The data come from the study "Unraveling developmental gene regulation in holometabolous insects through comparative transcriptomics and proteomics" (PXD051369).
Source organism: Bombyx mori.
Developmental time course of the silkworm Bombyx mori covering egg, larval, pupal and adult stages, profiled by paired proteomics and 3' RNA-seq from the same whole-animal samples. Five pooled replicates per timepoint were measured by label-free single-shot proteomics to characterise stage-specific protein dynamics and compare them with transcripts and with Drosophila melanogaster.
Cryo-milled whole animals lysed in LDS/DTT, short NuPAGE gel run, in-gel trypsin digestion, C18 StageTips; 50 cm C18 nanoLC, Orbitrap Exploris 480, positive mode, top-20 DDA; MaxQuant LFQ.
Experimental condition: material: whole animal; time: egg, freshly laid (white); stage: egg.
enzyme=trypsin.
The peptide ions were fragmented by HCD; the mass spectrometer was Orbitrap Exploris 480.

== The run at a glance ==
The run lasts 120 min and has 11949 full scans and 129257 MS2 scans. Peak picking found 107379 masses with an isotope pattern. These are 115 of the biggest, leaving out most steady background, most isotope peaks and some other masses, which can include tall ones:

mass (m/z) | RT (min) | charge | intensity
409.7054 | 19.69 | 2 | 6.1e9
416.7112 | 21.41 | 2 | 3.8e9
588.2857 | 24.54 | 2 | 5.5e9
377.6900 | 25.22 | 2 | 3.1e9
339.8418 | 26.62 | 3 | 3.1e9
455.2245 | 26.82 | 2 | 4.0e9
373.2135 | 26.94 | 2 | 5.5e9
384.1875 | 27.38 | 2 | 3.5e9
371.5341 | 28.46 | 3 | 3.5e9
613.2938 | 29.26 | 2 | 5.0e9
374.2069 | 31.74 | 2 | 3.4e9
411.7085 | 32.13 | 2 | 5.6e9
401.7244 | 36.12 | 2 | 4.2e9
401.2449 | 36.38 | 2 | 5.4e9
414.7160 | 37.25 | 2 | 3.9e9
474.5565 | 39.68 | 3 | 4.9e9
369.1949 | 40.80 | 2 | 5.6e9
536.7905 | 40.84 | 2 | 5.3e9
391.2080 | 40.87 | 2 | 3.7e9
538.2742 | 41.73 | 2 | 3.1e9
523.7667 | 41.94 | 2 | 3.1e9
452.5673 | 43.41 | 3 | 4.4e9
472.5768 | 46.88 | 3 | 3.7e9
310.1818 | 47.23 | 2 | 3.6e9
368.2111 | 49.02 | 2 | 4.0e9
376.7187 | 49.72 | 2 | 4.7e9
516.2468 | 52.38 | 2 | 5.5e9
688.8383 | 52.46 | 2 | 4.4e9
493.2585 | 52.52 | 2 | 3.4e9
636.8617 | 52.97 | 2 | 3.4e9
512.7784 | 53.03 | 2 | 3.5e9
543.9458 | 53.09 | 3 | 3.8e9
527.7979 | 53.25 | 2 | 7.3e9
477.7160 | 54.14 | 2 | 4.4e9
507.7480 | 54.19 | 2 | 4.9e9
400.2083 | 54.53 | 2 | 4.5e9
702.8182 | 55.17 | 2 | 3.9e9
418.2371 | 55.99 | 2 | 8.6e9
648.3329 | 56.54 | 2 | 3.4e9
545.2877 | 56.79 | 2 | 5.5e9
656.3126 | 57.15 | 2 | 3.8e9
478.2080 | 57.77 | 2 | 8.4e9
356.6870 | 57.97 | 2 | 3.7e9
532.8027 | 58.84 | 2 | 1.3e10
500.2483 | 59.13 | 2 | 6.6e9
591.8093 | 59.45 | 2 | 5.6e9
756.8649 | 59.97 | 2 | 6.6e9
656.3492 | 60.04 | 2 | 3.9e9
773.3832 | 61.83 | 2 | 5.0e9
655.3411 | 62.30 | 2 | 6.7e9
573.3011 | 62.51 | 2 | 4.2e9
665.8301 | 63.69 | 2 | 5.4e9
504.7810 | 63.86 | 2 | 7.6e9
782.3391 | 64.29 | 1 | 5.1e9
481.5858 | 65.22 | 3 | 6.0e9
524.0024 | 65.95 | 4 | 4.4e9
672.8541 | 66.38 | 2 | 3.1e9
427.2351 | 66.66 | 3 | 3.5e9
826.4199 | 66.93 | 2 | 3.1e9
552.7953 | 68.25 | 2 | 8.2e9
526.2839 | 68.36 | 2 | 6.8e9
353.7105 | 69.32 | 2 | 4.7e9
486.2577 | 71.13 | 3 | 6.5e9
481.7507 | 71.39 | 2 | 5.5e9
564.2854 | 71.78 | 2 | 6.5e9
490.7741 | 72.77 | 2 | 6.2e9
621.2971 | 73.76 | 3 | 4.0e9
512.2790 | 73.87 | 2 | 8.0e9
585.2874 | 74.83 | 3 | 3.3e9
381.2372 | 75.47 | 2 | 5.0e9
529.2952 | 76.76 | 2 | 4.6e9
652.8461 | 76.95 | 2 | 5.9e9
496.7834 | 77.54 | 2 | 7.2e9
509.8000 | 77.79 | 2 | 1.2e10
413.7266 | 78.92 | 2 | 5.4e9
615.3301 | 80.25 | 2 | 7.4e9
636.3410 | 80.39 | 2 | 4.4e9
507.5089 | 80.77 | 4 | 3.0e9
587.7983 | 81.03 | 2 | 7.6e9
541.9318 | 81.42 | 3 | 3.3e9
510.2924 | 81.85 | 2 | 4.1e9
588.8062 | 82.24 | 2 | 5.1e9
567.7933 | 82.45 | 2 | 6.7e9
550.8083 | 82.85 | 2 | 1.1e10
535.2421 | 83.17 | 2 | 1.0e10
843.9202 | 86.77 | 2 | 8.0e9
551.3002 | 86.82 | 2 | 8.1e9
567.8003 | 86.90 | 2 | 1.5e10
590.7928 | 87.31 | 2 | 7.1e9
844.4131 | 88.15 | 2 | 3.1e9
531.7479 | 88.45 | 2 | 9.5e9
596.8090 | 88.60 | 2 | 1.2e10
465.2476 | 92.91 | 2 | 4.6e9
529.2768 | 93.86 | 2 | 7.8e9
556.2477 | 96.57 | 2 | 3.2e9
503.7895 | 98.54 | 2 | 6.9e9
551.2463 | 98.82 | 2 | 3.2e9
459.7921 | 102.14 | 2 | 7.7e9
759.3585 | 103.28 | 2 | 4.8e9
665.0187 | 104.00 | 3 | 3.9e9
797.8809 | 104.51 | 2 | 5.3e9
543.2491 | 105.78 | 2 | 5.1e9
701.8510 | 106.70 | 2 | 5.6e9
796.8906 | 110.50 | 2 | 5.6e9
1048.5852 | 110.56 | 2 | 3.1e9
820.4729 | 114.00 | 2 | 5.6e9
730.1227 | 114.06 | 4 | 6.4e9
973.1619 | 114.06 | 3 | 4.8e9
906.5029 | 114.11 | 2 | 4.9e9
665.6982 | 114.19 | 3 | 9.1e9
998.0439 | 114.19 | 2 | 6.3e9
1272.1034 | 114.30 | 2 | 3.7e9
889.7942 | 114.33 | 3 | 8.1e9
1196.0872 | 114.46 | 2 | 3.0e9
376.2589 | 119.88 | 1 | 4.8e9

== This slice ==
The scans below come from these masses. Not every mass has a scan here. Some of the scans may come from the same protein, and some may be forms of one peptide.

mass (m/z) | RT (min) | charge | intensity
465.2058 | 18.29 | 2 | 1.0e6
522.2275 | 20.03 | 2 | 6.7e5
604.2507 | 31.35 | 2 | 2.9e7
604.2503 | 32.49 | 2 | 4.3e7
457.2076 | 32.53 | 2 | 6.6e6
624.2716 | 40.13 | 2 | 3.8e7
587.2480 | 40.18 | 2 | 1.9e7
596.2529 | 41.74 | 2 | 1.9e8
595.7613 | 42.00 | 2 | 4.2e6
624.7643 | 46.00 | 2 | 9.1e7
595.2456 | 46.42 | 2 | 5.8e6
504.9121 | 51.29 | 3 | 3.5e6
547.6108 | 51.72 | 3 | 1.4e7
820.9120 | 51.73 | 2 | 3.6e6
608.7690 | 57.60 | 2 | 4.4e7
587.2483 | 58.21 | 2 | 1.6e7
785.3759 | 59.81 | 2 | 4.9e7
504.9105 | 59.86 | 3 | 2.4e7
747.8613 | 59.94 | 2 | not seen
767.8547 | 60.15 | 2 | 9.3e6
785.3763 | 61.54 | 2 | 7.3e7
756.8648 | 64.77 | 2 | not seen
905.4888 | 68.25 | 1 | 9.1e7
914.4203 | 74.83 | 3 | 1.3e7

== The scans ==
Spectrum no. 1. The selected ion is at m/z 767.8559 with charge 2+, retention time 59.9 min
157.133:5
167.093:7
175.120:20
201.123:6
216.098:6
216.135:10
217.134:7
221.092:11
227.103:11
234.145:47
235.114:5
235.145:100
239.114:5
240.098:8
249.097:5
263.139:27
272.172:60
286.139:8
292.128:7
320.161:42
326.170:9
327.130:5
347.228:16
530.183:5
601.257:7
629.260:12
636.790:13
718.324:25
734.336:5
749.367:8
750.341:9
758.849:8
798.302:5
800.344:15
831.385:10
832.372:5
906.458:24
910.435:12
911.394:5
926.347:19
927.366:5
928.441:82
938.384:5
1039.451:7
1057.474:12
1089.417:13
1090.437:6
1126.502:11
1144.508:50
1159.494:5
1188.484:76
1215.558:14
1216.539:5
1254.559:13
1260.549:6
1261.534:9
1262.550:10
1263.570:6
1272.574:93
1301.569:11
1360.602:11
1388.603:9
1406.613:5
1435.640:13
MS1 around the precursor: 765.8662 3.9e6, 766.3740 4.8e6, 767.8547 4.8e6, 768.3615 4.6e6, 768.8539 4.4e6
Peak assignments: {"int LS": 201.123, "int GAS": 216.098, "y2-H2O": 216.135, "int YG": 221.092, "int EP": 227.103, "y2": 234.145, "a2": 235.145, "b2": 263.139, "int YGA": 292.128, "b3": 320.161, "y3": 347.228, "y12 2+": 636.790, "y13 2+": 718.324, "y6": 734.336, "precursor-H2O 2+": 758.849, "y7": 831.385, "y8-H2O": 910.435, "y8": 928.441, "y9": 1057.474, "y10-H2O": 1126.502, "y10": 1144.508, "b11": 1188.484, "y11": 1215.558, "y12-H2O": 1254.559, "y12": 1272.574, "b12": 1301.569, "a13": 1360.602, "b13": 1388.603, "y13": 1435.640}
Possible sequences:
* VYGASEPPSYDLSK + a sodium ion in place of a proton (+21.982 Da) (site open), 0.90

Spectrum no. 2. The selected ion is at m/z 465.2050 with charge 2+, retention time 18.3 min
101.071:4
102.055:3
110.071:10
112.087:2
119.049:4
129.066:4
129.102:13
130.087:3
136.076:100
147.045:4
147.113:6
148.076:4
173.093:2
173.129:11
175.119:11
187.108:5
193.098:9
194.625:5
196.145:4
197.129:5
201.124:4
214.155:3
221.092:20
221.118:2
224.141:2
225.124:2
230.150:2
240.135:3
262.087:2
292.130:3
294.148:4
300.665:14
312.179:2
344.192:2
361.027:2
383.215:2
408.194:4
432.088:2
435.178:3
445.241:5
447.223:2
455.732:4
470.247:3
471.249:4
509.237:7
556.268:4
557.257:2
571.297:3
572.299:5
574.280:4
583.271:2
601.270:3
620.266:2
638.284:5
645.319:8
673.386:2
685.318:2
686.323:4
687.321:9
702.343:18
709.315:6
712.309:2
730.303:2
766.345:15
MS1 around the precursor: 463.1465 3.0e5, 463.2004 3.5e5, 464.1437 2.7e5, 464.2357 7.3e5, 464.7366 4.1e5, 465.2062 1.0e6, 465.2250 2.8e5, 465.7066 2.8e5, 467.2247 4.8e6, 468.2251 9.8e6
Peak assignments: {"int GA-CO": 101.071, "E immonium": 102.055, "int GA": 129.066, "y1-H2O": 129.102, "y1-NH3": 130.087, "Y immonium": 136.076, "y1": 147.113, "a2": 193.098, "b2": 221.092, "y2-CH4SO": 230.150, "int NM[Oxidation]": 262.087, "b3": 292.130, "y2": 294.148, "y3-CH4SO": 344.192, "y3": 408.194, "y4-CH4SO": 445.241, "y4": 509.237, "y5-CH4SO": 574.280, "y5-H2O": 620.266, "y5": 638.284, "y6-CH4SO": 645.319, "y7-CH4SO": 702.343, "y6": 709.315, "y7": 766.345}
Possible sequences:
* YGAETNM[Oxidation]K, 0.99

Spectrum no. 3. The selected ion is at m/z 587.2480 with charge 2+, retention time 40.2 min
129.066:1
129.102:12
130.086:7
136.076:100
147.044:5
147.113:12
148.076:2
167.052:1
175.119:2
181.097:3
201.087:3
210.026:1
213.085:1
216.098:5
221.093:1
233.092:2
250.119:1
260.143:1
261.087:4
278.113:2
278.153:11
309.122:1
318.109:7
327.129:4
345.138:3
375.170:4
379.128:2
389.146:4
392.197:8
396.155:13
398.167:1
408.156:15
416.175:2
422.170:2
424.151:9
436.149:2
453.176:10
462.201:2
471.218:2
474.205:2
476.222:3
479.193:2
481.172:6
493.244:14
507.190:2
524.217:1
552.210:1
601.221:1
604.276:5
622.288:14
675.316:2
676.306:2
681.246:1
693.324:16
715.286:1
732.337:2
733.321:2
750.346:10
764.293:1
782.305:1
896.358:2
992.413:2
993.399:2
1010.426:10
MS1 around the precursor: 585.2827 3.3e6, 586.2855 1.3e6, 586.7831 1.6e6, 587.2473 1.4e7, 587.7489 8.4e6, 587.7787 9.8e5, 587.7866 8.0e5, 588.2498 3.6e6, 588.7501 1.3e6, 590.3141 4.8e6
Peak assignments: {"int GA": 129.066, "y1-H2O": 129.102, "y1-NH3": 130.086, "Y immonium": 136.076, "y1": 147.113, "int AE": 201.087, "int TN": 216.098, "int YG": 221.093, "a2": 233.092, "y2-H2O": 260.143, "b2": 261.087, "y2": 278.153, "int N[Ammonia-loss]YG": 318.109, "int ETN-H2O": 327.129, "int ETN": 345.138, "y3-NH3": 375.170, "int N[Ammonia-loss]YGA": 389.146, "y3": 392.197, "a3": 396.155, "int AETN": 416.175, "b3": 424.151, "a4": 453.176, "y4-NH3": 476.222, "b4": 481.172, "y4": 493.244, "a5": 524.217, "b5": 552.210, "y5-H2O": 604.276, "y5": 622.288, "y6-H2O": 675.316, "b6": 681.246, "y6": 693.324, "y7-H2O": 732.337, "y7-NH3": 733.321, "y7": 750.346, "b7-H2O": 764.293, "b7": 782.305, "y9-H2O": 992.413, "y9-NH3": 993.399, "y9": 1010.426}
Possible sequences:
* YN[Ammonia-loss]YGAETNMK, 0.70

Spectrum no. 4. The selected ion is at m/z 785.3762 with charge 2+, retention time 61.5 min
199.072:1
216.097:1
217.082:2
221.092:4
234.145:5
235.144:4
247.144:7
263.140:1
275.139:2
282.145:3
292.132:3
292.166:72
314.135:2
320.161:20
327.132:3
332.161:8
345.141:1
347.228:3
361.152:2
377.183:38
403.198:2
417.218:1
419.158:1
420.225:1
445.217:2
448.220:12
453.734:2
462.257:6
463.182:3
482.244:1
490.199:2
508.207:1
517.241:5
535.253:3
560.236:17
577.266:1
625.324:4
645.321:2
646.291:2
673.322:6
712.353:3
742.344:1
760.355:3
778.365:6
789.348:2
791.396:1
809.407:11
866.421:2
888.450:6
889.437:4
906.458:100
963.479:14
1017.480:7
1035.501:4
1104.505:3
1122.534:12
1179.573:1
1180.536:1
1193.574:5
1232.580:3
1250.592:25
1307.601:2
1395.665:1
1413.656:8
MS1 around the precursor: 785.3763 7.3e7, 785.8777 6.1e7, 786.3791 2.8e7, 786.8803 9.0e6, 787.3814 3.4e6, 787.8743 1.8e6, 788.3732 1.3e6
Relative to scan 1, the neutral mass is about 35.04 Da heavier. Shared peaks include that scan's y2 and y3. Shifted by that mass: scan 1's y11 to 1250.592 (y12 here).
Peak assignments: {"int SE-H2O": 199.072, "int GAS": 216.097, "int SE": 217.082, "int YG": 221.092, "y2": 234.145, "int PPS": 282.145, "int YGA": 292.132, "a2": 292.166, "int SEP": 314.135, "b2": 320.161, "int GASE": 345.141, "y3": 347.228, "b3": 377.183, "a4": 420.225, "y8-NH3 2+": 445.217, "b4": 448.220, "y8 2+": 453.734, "y4": 462.257, "int PSYD": 463.182, "b5-H2O": 517.241, "b5": 535.253, "int PPSYD": 560.236, "y5": 625.324, "b6-H2O": 646.291, "int PPSYDL": 673.322, "y6": 712.353, "y7-H2O": 791.396, "y7": 809.407, "y8-H2O": 888.450, "y8-NH3": 889.437, "y8": 906.458, "y9": 1035.501, "y10": 1122.534, "y11": 1193.574, "y12-H2O": 1232.580, "y12": 1250.592, "y13": 1413.656}
Possible sequences:
* [Carbamidomethyl]-VYGASEPPSYDLSK, 0.90

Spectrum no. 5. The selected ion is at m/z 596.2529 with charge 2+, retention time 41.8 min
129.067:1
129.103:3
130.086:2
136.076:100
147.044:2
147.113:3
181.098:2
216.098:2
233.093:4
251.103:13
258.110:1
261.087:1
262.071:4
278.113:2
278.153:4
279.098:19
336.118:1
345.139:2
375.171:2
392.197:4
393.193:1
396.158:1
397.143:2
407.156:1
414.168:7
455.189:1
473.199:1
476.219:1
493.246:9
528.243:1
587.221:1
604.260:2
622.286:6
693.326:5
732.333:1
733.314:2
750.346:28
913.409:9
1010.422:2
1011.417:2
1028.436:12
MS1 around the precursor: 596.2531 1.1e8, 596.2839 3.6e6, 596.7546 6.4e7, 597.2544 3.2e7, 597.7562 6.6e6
Peak assignments: {"int GA": 129.067, "y1-H2O": 129.103, "y1-NH3": 130.086, "Y immonium": 136.076, "y1": 147.113, "int TN": 216.098, "a2": 251.103, "int GAE": 258.110, "b2-H2O": 261.087, "b2-NH3": 262.071, "y2": 278.153, "b2": 279.098, "int N[Deamidated]YG": 336.118, "int ETN": 345.139, "y3-NH3": 375.171, "y3": 392.197, "int N[Deamidated]YGA": 407.156, "a3": 414.168, "y4-NH3": 476.219, "y4": 493.246, "y5": 622.286, "y6": 693.326, "y7-H2O": 732.333, "y7-NH3": 733.314, "y7": 750.346, "y8": 913.409, "y9-H2O": 1010.422, "y9-NH3": 1011.417, "y9": 1028.436}
Possible sequences:
* YN[Deamidated]YGAETNMK, 0.99

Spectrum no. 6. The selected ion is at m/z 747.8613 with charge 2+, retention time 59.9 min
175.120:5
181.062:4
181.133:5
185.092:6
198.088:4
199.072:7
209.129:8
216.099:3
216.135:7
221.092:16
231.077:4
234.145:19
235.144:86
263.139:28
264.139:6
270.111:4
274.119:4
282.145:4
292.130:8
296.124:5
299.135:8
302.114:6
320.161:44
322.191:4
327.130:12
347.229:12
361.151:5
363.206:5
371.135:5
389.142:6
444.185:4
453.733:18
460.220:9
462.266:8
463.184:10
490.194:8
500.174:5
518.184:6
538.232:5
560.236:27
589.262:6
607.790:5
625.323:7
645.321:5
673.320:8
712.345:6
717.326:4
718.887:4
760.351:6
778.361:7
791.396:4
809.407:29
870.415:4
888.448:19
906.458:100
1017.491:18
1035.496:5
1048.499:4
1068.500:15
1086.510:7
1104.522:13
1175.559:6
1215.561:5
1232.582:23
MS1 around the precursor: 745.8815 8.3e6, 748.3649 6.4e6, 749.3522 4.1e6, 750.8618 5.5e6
Relative to scan 4, this peptide measures about 75.03 Da lighter. The peaks in common include scan 4's y2, y3, y5, y7, y8, y8 2+ and y9. Moved by the same mass: that scan's b5 to 460.220, y12 to 1175.559 (y11 here).
Peak assignments: {"int S[Dehydrated]E-H2O": 181.062, "int PS": 185.092, "int GAS[Dehydrated]": 198.088, "int S[Dehydrated]E": 199.072, "y2-H2O": 216.135, "int YG": 221.092, "y2": 234.145, "a2": 235.144, "b2": 263.139, "int AS[Dehydrated]E": 270.111, "int PPS": 282.145, "int YGA": 292.130, "int S[Dehydrated]EP": 296.124, "b3": 320.161, "int GAS[Dehydrated]E": 327.130, "y3": 347.229, "int YGAS[Dehydrated]": 361.151, "y8 2+": 453.733, "b5": 460.220, "int PSYD": 463.184, "int PPSYD": 560.236, "b6": 589.262, "y12-H2O 2+": 607.790, "y5": 625.323, "int PPSYDL": 673.320, "y7-H2O": 791.396, "y7": 809.407, "y8-H2O": 888.448, "y8": 906.458, "y9-H2O": 1017.491, "y9": 1035.496, "y10-H2O": 1086.510, "y10": 1104.522, "y11": 1175.559, "y12-NH3": 1215.561, "y12": 1232.582}
Possible sequences:
* VYGAS[Dehydrated]EPPSYDLSK, 0.65
* VYGASE[Dehydrated]PPSYDLSK, 0.25

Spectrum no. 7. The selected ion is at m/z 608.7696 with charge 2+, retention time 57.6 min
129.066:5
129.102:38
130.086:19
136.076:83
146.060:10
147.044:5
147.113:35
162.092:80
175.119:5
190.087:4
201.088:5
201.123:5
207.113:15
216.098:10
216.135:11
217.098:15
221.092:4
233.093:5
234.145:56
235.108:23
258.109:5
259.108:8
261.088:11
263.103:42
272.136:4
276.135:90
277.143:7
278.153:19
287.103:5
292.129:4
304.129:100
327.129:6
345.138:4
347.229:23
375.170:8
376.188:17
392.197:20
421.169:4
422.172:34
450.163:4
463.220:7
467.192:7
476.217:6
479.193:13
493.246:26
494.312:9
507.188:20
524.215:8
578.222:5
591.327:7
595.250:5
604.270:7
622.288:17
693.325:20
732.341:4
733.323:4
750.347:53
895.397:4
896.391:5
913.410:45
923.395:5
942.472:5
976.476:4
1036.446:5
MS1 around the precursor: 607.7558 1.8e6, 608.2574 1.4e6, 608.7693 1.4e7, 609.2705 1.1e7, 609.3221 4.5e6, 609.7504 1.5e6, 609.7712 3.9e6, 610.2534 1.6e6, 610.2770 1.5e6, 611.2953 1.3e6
Relative to scan 5, the neutral mass is about 25.03 Da heavier. The peaks in common include scan 5's y1, y2, y3, y4, y5, y6, y7 and y8. Moved by the same mass: scan 5's b2 to 304.129.
Peak assignments: {"int GA": 129.066, "y1-H2O": 129.102, "y1-NH3": 130.086, "Y immonium": 136.076, "y1": 147.113, "a1": 162.092, "b1": 190.087, "int AE": 201.088, "int TN": 216.098, "int YG": 221.092, "int GAE": 258.109, "a2": 276.135, "y2": 278.153, "b2-NH3": 287.103, "int YGA": 292.129, "b2": 304.129, "y3-NH3": 375.170, "y3": 392.197, "int YGAE": 421.169, "b3-NH3": 450.163, "b3": 467.192, "y4-NH3": 476.217, "y4": 493.246, "b4-NH3": 507.188, "b4": 524.215, "b5-NH3": 578.222, "b5": 595.250, "y5": 622.288, "y6": 693.325, "y7-H2O": 732.341, "y7-NH3": 733.323, "y7": 750.347, "y8-H2O": 895.397, "y8-NH3": 896.391, "y8": 913.410}
Possible sequences:
* [Delta:H(2)C(2)]-YNYGAETNMK, 0.65

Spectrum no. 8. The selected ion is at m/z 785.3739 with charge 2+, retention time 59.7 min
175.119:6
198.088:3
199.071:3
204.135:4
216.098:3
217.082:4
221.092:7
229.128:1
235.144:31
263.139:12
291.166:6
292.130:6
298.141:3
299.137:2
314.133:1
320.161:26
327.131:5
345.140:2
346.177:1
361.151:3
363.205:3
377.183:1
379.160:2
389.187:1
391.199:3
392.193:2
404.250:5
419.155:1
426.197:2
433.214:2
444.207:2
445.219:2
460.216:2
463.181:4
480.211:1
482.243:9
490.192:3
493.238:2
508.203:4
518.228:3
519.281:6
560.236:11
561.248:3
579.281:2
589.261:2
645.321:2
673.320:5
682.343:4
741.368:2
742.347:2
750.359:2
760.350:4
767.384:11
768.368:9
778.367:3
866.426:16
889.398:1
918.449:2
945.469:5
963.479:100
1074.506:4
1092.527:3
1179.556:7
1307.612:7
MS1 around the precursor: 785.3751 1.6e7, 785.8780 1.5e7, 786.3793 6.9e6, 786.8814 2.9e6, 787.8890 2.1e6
Peak assignments: -
Possible sequences: unknown

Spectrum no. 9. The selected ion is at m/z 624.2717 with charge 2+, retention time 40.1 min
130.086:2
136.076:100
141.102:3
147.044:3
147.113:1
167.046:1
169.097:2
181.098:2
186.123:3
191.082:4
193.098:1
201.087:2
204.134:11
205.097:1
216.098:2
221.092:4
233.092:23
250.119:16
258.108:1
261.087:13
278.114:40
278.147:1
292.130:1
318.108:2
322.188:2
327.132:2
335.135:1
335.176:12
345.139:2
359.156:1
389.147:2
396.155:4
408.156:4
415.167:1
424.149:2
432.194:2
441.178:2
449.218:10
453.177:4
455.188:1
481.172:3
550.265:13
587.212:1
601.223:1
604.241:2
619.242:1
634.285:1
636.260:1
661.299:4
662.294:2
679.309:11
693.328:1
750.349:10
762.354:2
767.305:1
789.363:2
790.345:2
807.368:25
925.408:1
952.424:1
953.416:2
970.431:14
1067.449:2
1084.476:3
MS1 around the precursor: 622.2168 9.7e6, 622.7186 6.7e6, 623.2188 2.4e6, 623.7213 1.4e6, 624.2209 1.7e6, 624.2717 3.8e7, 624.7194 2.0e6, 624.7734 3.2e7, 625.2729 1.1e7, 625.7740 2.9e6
Peak assignments: {"Y immonium": 136.076, "y1-H2O": 186.123, "int YG-CO": 193.098, "int AE": 201.087, "y1": 204.134, "int TN": 216.098, "int YG": 221.092, "a2": 250.119, "int GAE": 258.108, "b2-NH3": 261.087, "b2": 278.114, "int YGA": 292.130, "int ETN-H2O": 327.132, "int NYG": 335.135, "y2": 335.176, "int ETN": 345.139, "int GAET": 359.156, "b3-NH3": 424.149, "y3-NH3": 432.194, "b3": 441.178, "y3": 449.218, "b4-NH3": 481.172, "y4": 550.265, "y5-H2O": 661.299, "y5": 679.309, "y6": 750.349, "y7-H2O": 789.363, "y7-NH3": 790.345, "y7": 807.368, "y8-H2O": 952.424, "y8": 970.431, "y9-NH3": 1067.449, "y9": 1084.476}
Possible sequences:
* YNYGAETNMK[Carbamidomethyl], 0.55
* YNYGAETNM[Carbamidomethyl]K, 0.15

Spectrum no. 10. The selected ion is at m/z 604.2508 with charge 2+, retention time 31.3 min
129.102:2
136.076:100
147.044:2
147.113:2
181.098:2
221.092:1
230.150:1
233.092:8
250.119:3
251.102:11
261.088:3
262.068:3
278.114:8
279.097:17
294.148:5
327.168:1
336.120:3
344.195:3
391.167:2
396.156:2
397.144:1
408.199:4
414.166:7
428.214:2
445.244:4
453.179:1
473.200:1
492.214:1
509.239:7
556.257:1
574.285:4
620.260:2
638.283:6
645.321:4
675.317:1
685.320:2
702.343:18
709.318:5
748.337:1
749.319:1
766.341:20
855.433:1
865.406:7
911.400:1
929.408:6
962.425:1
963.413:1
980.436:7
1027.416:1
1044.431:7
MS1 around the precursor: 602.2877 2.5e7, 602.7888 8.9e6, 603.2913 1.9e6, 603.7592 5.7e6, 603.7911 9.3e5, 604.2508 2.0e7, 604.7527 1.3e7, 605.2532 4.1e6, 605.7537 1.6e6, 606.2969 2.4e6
Against scan 5, the neutral mass is about 16.00 Da heavier. Recurring here: scan 5's b2 and y1. Shifted by that mass: that scan's y2 to 294.148, y4 to 509.239, y5 to 638.283, y6 to 709.318, y7 to 766.341.
Peak assignments: {"y1-H2O": 129.102, "Y immonium": 136.076, "y1": 147.113, "int YG": 221.092, "y2-CH4SO": 230.150, "a2": 251.102, "b2-H2O": 261.088, "b2-NH3": 262.068, "b2": 279.097, "y2": 294.148, "int N[Deamidated]YG": 336.120, "y3-CH4SO": 344.195, "y3-NH3": 391.167, "a3": 414.166, "y4-CH4SO": 445.244, "y4-NH3": 492.214, "y4": 509.239, "y5-CH4SO": 574.285, "y5": 638.283, "y6-CH4SO": 645.321, "y7-CH4SO": 702.343, "y6": 709.318, "y7-H2O": 748.337, "y7-NH3": 749.319, "y7": 766.341, "y8-CH4SO": 865.406, "y8-H2O": 911.400, "y8": 929.408, "y9-CH4SO": 980.436, "y9": 1044.431}
Possible sequences:
* YN[Deamidated]YGAETNM[Oxidation]K, 0.99

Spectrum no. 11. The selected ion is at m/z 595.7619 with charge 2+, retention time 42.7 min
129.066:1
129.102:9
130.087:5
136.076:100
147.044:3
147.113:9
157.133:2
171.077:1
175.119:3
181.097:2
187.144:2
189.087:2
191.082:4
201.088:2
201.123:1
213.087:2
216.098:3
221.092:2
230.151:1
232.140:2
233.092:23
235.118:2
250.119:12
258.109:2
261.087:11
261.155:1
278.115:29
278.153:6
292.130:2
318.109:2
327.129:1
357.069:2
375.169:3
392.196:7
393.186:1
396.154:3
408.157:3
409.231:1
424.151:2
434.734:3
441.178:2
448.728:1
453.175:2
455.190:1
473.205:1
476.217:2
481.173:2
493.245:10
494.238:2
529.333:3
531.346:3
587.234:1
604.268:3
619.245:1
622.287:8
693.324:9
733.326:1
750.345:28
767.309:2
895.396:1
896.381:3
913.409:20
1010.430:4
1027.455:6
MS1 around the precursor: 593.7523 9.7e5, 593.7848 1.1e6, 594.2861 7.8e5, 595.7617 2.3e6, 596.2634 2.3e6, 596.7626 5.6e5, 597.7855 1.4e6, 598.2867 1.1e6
Compared with scan 5, the neutral mass is about 0.98 Da lighter. Shared peaks include that scan's y1, y2, y3, y4, y5, y6, y7 and y8. Moved by the same mass: that scan's b2 to 278.115, y9 to 1027.455.
Peak assignments: {"int GA": 129.066, "y1-H2O": 129.102, "y1-NH3": 130.087, "Y immonium": 136.076, "y1": 147.113, "int AE": 201.088, "int TN": 216.098, "int YG": 221.092, "a2": 250.119, "int GAE": 258.109, "b2-NH3": 261.087, "b2": 278.115, "y2": 278.153, "int YGA": 292.130, "y3-NH3": 375.169, "y3": 392.196, "b3-NH3": 424.151, "b3": 441.178, "y4-NH3": 476.217, "b4-NH3": 481.173, "y4": 493.245, "y5": 622.287, "y6": 693.324, "y7-NH3": 733.326, "y7": 750.345, "y8-H2O": 895.396, "y8-NH3": 896.381, "y8": 913.409, "y9-NH3": 1010.430, "y9": 1027.455}
Possible sequences:
* YNYGAETNMK, 0.99

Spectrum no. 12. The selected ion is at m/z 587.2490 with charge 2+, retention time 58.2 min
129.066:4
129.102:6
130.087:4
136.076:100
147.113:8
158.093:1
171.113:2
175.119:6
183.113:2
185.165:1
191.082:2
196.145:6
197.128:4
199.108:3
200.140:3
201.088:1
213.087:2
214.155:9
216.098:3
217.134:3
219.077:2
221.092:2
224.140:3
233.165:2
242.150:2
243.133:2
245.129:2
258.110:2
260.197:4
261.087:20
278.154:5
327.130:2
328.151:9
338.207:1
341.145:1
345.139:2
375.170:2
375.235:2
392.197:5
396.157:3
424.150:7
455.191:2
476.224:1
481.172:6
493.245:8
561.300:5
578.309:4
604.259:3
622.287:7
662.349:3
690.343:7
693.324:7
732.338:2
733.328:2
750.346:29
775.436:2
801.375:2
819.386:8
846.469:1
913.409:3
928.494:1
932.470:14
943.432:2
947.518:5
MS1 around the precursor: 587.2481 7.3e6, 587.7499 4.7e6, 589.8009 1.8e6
Against scan 11, this peptide measures about 17.03 Da lighter. Shared peaks include that scan's y1, y2, y3, y4, y5, y6, y7 and y8. Shifted by that mass: that scan's b2 to 261.087, b3 to 424.150.
Peak assignments: {"int GA": 129.066, "y1-H2O": 129.102, "y1-NH3": 130.087, "Y immonium": 136.076, "y1": 147.113, "int AE": 201.088, "int TN": 216.098, "int YG": 221.092, "int GAE": 258.110, "b2": 261.087, "y2": 278.154, "int ETN-H2O": 327.130, "int ETN": 345.139, "y3-NH3": 375.170, "y3": 392.197, "a3": 396.157, "b3": 424.150, "b4": 481.172, "y4": 493.245, "y5": 622.287, "y6": 693.324, "y7-H2O": 732.338, "y7": 750.346, "y8": 913.409}
Possible sequences:
* YN[Ammonia-loss]YGAETNMK, 0.70

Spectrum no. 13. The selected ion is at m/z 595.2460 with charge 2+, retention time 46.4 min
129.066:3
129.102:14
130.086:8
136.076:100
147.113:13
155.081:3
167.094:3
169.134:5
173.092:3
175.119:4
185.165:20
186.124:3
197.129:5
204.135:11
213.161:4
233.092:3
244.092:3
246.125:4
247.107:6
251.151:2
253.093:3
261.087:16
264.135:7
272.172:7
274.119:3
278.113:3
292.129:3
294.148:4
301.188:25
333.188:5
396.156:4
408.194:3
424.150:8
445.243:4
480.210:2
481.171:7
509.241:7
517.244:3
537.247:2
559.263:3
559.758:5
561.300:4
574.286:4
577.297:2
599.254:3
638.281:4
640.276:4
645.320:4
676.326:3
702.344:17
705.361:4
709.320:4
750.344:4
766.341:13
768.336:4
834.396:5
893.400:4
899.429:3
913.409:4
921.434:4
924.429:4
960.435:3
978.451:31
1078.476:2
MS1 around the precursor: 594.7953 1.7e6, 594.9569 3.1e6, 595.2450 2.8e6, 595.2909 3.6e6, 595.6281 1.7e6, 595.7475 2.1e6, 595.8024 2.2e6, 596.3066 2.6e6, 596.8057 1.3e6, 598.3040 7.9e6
Against scan 10, this peptide measures about 18.01 Da lighter. Shared peaks include that scan's y1, y2, y4, y5, y6 and y7. Shifted by that mass: that scan's b2 to 261.087.
Peak assignments: {"int GA": 129.066, "y1-H2O": 129.102, "y1-NH3": 130.086, "Y immonium": 136.076, "y1": 147.113, "a2": 233.092, "b2": 261.087, "int YGA": 292.129, "y2": 294.148, "a3": 396.156, "y3": 408.194, "b3": 424.150, "y4-CH4SO": 445.243, "b4": 481.171, "y4": 509.241, "y5-CH4SO": 574.286, "y5": 638.281, "y6-CH4SO": 645.320, "y7-CH4SO": 702.344, "y6": 709.320, "y7": 766.341}
Possible sequences:
* YN[Ammonia-loss]YGAETNM[Oxidation]K, 0.70

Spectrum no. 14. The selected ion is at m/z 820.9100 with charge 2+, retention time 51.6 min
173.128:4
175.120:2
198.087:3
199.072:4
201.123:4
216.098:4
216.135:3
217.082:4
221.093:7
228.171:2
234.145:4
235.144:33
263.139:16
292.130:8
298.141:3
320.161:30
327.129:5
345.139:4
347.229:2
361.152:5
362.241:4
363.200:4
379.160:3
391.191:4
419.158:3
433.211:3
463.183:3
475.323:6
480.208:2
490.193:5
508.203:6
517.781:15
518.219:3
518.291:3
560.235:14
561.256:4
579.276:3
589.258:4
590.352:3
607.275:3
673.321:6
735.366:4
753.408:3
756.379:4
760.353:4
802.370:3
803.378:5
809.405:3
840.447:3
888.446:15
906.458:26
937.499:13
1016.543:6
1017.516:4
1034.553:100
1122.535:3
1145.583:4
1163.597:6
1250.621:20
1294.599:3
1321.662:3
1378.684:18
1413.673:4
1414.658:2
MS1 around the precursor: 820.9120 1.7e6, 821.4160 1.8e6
Peak assignments: -
Possible sequences: no reliable match

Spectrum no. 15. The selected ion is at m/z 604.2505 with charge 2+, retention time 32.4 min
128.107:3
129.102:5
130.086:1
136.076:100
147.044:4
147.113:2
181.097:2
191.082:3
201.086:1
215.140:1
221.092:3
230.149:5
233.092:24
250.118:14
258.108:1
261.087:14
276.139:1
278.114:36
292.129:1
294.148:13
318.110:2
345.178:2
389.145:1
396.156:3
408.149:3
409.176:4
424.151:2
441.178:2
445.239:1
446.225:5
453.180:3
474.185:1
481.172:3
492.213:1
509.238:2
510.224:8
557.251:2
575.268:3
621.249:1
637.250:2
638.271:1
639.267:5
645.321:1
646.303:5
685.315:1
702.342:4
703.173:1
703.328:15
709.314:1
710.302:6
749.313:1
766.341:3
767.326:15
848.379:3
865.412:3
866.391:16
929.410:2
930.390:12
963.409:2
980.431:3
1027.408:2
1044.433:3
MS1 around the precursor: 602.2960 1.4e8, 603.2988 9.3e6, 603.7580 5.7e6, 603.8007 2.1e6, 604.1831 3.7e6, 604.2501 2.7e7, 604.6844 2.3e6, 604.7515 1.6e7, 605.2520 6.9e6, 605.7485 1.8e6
Same precursor as scan 10. A modification may sit on another residue here, which would move the fragments between the two sites. The peaks in common include scan 10's y1, y2 and y9.
Peak assignments: {"y1-H2O": 129.102, "y1-NH3": 130.086, "Y immonium": 136.076, "y1": 147.113, "int AE": 201.086, "int YG": 221.092, "y2-CH4SO": 230.149, "a2": 250.118, "int GAE": 258.108, "b2-NH3": 261.087, "y2-H2O": 276.139, "b2": 278.114, "int YGA": 292.129, "y2": 294.148, "y3-CH4SO": 345.178, "y3": 409.176, "b3-NH3": 424.151, "b3": 441.178, "y4-CH4SO": 446.225, "b4-NH3": 481.172, "y4-H2O": 492.213, "y4": 510.224, "y5-CH4SO": 575.268, "y5": 639.267, "y6-CH4SO": 646.303, "y7-CH4SO": 703.328, "y6": 710.302, "y7-H2O": 749.313, "y7": 767.326, "y8-CH4SO": 866.391, "y8": 930.390, "y9-CH4SO": 980.431, "y9-NH3": 1027.408, "y9": 1044.433}
Possible sequences:
* YNYGAETN[Deamidated]M[Oxidation]K, 0.99

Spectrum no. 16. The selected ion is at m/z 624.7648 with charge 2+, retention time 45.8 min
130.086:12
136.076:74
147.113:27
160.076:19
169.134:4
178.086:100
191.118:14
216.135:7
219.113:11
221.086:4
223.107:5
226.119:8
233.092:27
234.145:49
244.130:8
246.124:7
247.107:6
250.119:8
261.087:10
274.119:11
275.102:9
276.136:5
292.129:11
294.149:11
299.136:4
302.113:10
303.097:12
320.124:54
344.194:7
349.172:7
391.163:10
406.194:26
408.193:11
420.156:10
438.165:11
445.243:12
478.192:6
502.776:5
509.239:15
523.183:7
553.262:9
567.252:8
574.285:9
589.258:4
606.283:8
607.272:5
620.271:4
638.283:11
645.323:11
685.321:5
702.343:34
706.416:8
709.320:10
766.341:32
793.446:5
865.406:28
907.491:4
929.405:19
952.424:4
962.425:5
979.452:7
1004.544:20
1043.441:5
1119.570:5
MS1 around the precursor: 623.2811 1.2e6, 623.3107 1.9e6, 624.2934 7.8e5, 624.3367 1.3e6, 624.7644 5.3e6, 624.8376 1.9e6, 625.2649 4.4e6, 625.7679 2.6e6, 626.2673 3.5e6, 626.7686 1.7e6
Compared with scan 10, the neutral mass is about 41.03 Da heavier. Recurring here: that scan's y1, y2, y4, y5, y6, y7 and y8. Shifted by that mass: scan 10's b2 to 320.124.
Peak assignments: {"y1-NH3": 130.086, "Y immonium": 136.076, "y1": 147.113, "a1": 178.086, "y2-H2O": 276.136, "a2": 292.129, "y2": 294.149, "b2-H2O": 302.113, "b2-NH3": 303.097, "b2": 320.124, "y3-CH4SO": 344.194, "y3-NH3": 391.163, "y3": 408.193, "y4-CH4SO": 445.243, "y4": 509.239, "b4-NH3": 523.183, "y5-CH4SO": 574.285, "y5-H2O": 620.271, "y5": 638.283, "y6-CH4SO": 645.323, "y7-CH4SO": 702.343, "y6": 709.320, "y7": 766.341, "y8-CH4SO": 865.406, "y8": 929.405, "y9-CH4SO": 979.452, "y9": 1043.441}
Possible sequences:
* [Acetyl]-YNYGAETNM[Oxidation]K, 0.80

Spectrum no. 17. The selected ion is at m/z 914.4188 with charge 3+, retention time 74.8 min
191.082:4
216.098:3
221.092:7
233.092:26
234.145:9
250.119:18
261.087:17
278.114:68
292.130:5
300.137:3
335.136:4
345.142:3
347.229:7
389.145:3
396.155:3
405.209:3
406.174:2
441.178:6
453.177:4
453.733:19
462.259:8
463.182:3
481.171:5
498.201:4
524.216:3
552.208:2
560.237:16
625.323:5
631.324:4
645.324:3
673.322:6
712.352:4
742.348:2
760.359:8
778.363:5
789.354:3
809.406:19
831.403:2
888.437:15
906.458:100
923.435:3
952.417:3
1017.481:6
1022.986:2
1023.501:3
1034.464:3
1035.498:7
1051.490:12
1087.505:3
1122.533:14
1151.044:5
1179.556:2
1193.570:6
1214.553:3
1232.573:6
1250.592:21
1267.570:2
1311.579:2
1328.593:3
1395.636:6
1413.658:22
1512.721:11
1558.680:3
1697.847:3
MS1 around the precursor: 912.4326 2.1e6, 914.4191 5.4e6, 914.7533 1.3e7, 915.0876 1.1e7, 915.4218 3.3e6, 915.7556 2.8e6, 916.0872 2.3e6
Compared with scan 4, the neutral mass is about 1171.50 Da heavier. Recurring here: that scan's y7, y8, y8 2+, y9, y10, y11, y12 and y13.
Peak assignments: {"int TN": 216.098, "int YG": 221.092, "y2": 234.145, "a2": 250.119, "b2-NH3": 261.087, "b2": 278.114, "int YGA": 292.130, "int NYG": 335.136, "int ETN": 345.142, "y3": 347.229, "y7 2+": 405.209, "int NYGA": 406.174, "b3": 441.178, "y8 2+": 453.733, "y4": 462.259, "int PSYD": 463.182, "b4-NH3": 481.171, "b4": 498.201, "b5-NH3": 552.208, "int PPSYD": 560.237, "y5": 625.323, "int PPSYDL": 673.322, "y6": 712.352, "y7": 809.406, "y8": 906.458, "y9-H2O": 1017.481, "y9": 1035.498, "y10": 1122.533, "y21 2+": 1151.044, "y11": 1193.570, "y22 2+": 1232.573, "y12": 1250.592, "b11-NH3": 1311.579, "b11": 1328.593, "y13-H2O": 1395.636, "y13": 1413.658, "y14": 1512.721, "y15": 1697.847}
Possible sequences:
* YNYGAETNMK[Carbamidomethyl]VYGASEPPSYDLSK, 0.85

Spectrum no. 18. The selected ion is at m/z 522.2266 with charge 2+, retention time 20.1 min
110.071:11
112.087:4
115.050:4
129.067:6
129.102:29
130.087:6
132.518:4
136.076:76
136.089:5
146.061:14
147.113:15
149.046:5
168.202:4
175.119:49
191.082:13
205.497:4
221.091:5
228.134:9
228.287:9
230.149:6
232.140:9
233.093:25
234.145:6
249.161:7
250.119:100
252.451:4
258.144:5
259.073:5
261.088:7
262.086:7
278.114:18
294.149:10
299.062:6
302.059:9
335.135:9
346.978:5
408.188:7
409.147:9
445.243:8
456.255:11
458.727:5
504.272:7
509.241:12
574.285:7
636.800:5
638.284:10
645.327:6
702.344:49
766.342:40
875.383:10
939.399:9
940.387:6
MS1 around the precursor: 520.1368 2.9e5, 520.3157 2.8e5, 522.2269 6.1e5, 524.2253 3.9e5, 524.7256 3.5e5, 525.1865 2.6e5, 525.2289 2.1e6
Against scan 2, the neutral mass is about 114.04 Da heavier. Shared peaks include that scan's y1, y2, y3, y4, y5 and y7. Shifted by that mass: scan 2's b2 to 335.135 (b3 here).
Peak assignments: {"int GA": 129.067, "y1-H2O": 129.102, "y1-NH3": 130.087, "Y immonium": 136.076, "y1": 147.113, "int YG": 221.091, "y2-CH4SO": 230.149, "a2": 250.119, "b2-NH3": 261.088, "int NM[Oxidation]": 262.086, "b2": 278.114, "y2": 294.149, "b3": 335.135, "y3": 408.188, "y4-CH4SO": 445.243, "y4": 509.241, "y5-CH4SO": 574.285, "y5": 638.284, "y7-CH4SO": 702.344, "y7": 766.342}
Possible sequences:
* NYGAETNM[Oxidation]K, 0.99

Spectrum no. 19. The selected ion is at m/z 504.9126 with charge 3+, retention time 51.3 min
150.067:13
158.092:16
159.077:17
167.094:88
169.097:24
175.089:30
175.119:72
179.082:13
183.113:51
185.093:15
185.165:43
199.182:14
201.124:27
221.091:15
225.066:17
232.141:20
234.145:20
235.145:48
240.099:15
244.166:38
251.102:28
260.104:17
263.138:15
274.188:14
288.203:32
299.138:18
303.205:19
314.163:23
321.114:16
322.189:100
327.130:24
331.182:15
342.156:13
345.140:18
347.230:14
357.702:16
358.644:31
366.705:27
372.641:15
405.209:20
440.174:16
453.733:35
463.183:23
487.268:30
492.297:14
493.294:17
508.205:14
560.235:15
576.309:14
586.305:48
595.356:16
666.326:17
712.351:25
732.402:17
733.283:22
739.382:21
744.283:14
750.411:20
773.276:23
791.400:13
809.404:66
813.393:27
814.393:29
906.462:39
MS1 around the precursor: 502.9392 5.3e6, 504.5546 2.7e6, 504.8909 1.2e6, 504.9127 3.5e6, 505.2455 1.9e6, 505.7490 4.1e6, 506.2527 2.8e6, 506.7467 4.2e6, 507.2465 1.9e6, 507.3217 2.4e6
Against scan 4, the neutral mass is about 57.02 Da lighter. The peaks in common include scan 4's y2, y3, y6, y7, y8 and y8 2+. Moved by the same mass: that scan's b2 to 263.138.
Peak assignments: {"y2": 234.145, "a2": 235.145, "b2": 263.138, "y3": 347.230, "y7 2+": 405.209, "y8 2+": 453.733, "y6": 712.351, "y7-H2O": 791.400, "y7": 809.404, "y8": 906.462}
Possible sequences:
* VYGASEPPSYDLSK, 0.90

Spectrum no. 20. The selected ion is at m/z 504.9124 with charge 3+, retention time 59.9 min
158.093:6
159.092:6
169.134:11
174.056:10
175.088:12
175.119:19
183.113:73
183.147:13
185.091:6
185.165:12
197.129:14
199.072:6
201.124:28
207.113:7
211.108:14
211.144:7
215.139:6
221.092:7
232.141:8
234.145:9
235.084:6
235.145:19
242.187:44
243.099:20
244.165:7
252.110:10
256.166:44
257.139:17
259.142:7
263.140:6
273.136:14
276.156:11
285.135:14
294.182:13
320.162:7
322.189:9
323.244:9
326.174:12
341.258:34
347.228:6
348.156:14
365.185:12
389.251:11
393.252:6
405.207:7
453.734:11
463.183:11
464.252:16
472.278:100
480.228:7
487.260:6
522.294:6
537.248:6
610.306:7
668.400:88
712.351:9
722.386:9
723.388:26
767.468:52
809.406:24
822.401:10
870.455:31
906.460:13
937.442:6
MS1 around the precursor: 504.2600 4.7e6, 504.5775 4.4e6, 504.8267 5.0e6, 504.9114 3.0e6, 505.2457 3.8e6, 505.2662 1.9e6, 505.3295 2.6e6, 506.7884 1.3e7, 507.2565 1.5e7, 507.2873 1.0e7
The same precursor as scan 19, but 9 min later. Shared peaks include scan 19's b2, y2, y3, y6, y7, y7 2+, y8 and y8 2+.
Peak assignments: {"y2": 234.145, "a2": 235.145, "b2": 263.140, "b3": 320.162, "y3": 347.228, "y7 2+": 405.207, "y8 2+": 453.734, "y6": 712.351, "y7": 809.406, "y8": 906.460}
Possible sequences:
* VYGASEPPSYDLSK, 0.90
Probable second peptide in the scan: IKVPVPVEK (2+), giving b2 242.187, y2 276.156, b3 341.258, y4 472.278, y6 668.400, y7 767.468

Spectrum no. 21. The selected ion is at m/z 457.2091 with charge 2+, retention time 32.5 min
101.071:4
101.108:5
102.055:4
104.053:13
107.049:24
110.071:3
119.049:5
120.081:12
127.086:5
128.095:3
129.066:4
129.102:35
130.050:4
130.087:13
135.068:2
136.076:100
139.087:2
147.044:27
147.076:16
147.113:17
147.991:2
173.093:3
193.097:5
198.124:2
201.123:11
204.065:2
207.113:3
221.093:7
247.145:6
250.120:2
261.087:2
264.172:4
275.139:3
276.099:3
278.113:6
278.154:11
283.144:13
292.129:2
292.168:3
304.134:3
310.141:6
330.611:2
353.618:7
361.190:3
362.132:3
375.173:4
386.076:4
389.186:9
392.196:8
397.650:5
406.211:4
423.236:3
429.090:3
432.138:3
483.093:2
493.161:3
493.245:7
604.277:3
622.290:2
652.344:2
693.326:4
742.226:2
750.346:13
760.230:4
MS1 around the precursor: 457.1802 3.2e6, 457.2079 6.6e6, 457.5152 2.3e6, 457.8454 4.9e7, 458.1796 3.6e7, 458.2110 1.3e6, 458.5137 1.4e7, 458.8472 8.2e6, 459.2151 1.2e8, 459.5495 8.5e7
Against scan 2, this peptide measures about 15.99 Da lighter. Shared peaks include scan 2's b2, b3 and y1. Shifted by that mass: scan 2's y2 to 278.154, y3 to 392.196, y4 to 493.245, y5 to 622.290, y6 to 693.326.
Peak assignments: {"int GA-CO": 101.071, "K immonium": 101.108, "E immonium": 102.055, "M immonium": 104.053, "int GA": 129.066, "y1-H2O": 129.102, "y1-NH3": 130.087, "Y immonium": 136.076, "y1": 147.113, "a2": 193.097, "b2": 221.093, "y2": 278.154, "b3": 292.129, "y3-NH3": 375.173, "y3": 392.196, "y4": 493.245, "y5-H2O": 604.277, "y5": 622.290, "y6": 693.326, "y7": 750.346}
Possible sequences:
* YGAETNMK, 0.99

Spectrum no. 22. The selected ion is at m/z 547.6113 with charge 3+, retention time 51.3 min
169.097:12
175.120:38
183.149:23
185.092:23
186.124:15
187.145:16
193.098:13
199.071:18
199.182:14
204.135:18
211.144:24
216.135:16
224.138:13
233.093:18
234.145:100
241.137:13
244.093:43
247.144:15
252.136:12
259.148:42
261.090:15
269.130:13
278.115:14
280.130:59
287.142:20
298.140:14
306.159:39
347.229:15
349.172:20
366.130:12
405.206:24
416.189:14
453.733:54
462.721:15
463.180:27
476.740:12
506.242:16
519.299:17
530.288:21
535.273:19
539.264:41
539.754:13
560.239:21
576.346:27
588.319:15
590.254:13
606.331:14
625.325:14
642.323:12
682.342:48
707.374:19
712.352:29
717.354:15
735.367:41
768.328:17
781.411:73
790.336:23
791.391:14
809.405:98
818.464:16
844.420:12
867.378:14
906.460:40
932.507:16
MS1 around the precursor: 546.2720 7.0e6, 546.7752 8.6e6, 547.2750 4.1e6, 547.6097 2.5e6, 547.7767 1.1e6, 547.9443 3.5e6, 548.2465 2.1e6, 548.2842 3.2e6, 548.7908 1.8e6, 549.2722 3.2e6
Compared with scan 4, the neutral mass is about 71.07 Da heavier. The peaks in common include scan 4's y2, y3, y5, y6, y7, y8 and y8 2+. Shifted by that mass: scan 4's b5 to 606.331 (b6 here).
Peak assignments: {"b2-NH3": 211.144, "y2-H2O": 216.135, "y2": 234.145, "y3": 347.229, "int SYD": 366.130, "y7 2+": 405.206, "y8 2+": 453.733, "int PSYD": 463.180, "int PPSYD": 560.239, "b6-H2O": 588.319, "b6": 606.331, "y5": 625.325, "a7": 707.374, "y6": 712.352, "b7-H2O": 717.354, "b7": 735.367, "y7-H2O": 791.391, "y7": 809.405, "y8": 906.460}
Possible sequences:
* KVYGASEPPSYDLSK, 0.99

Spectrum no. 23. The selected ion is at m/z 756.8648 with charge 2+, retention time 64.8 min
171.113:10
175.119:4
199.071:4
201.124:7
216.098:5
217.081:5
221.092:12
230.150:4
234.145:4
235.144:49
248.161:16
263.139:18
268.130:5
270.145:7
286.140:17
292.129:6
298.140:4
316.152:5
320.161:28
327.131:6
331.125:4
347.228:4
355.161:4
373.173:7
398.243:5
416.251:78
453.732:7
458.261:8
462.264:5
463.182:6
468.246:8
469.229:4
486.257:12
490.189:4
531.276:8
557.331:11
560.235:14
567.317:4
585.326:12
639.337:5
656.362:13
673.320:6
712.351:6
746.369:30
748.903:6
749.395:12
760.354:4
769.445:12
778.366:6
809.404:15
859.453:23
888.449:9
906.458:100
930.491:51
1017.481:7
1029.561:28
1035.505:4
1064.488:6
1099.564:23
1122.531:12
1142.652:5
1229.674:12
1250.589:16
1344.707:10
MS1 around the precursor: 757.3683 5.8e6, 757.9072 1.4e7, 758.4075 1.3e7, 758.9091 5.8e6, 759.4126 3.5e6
Same neutral mass as scan 20, in a different charge state, but 5 min later. Recurring here: that scan's b2, b3, y2, y3, y6, y7, y8 and y8 2+.
Peak assignments: {"int GAS": 216.098, "y2": 234.145, "a2": 235.144, "b2": 263.139, "int YGA": 292.129, "int DLS-H2O": 298.140, "int DLS": 316.152, "b3": 320.161, "y3": 347.228, "y8 2+": 453.732, "int PSYD": 463.182, "int PPSYD": 560.235, "int PPSYDL": 673.320, "y6": 712.351, "y7": 809.404, "y8-H2O": 888.449, "y8": 906.458, "y9-H2O": 1017.481, "y9": 1035.505, "y10": 1122.531, "y12": 1250.589}
Possible sequences:
* VYGASEPPSYDLSK, 0.99

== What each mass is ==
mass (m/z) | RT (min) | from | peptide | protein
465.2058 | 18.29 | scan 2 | YGAETNM[Oxidation]K | Egg-specific protein (Q17219)
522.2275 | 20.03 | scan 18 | NYGAETNM[Oxidation]K | Egg-specific protein (Q17219)
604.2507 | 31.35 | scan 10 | YN[Deamidated]YGAETNM[Oxidation]K | Egg-specific protein (Q17219)
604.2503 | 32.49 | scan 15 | YNYGAETN[Deamidated]M[Oxidation]K | Egg-specific protein (Q17219)
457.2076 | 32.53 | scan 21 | YGAETNMK | Egg-specific protein (Q17219)
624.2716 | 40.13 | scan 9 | YNYGAETNMK[Carbamidomethyl] (uncertain) | Egg-specific protein (Q17219), if the peptide is right
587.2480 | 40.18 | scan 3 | YN[Ammonia-loss]YGAETNMK (uncertain) | Egg-specific protein (Q17219), if the peptide is right
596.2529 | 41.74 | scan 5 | YN[Deamidated]YGAETNMK | Egg-specific protein (Q17219)
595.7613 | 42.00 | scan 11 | YNYGAETNMK | Egg-specific protein (Q17219)
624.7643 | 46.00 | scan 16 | [Acetyl]-YNYGAETNM[Oxidation]K (uncertain) | Egg-specific protein (Q17219), if the peptide is right
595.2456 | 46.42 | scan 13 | YN[Ammonia-loss]YGAETNM[Oxidation]K (uncertain) | Egg-specific protein (Q17219), if the peptide is right
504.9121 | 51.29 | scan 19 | VYGASEPPSYDLSK | Egg-specific protein (Q17219)
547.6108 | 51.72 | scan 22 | KVYGASEPPSYDLSK | Egg-specific protein (Q17219)
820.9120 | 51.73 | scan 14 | unknown | -
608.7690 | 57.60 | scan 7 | [Delta:H(2)C(2)]-YNYGAETNMK (uncertain) | Egg-specific protein (Q17219), if the peptide is right
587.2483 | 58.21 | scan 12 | YN[Ammonia-loss]YGAETNMK (uncertain) | Egg-specific protein (Q17219), if the peptide is right
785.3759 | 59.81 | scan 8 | unknown | -
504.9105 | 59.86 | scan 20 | VYGASEPPSYDLSK | Egg-specific protein (Q17219)
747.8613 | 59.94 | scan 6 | VYGAS[Dehydrated]EPPSYDLSK (site uncertain) | Egg-specific protein (Q17219)
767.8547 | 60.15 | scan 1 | VYGASEPPSYDLSK + a sodium ion in place of a proton (+21.982 Da) (site open) | Egg-specific protein (Q17219)
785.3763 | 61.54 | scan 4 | [Carbamidomethyl]-VYGASEPPSYDLSK | Egg-specific protein (Q17219)
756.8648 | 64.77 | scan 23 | VYGASEPPSYDLSK | Egg-specific protein (Q17219)
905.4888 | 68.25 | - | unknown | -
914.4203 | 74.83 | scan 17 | YNYGAETNMK[Carbamidomethyl]VYGASEPPSYDLSK | Egg-specific protein (Q17219)

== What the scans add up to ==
- Scans 1, 2, 4, 5, 6, 10, 11, 15, 17, 18, 19, 20, 21, 22 and 23: 6 peptides of Egg-specific protein (693022, Q17219). These scans cover residues 466-489 of its 559 residues. Scans 3, 7, 9, 12, 13 and 16 may belong here too.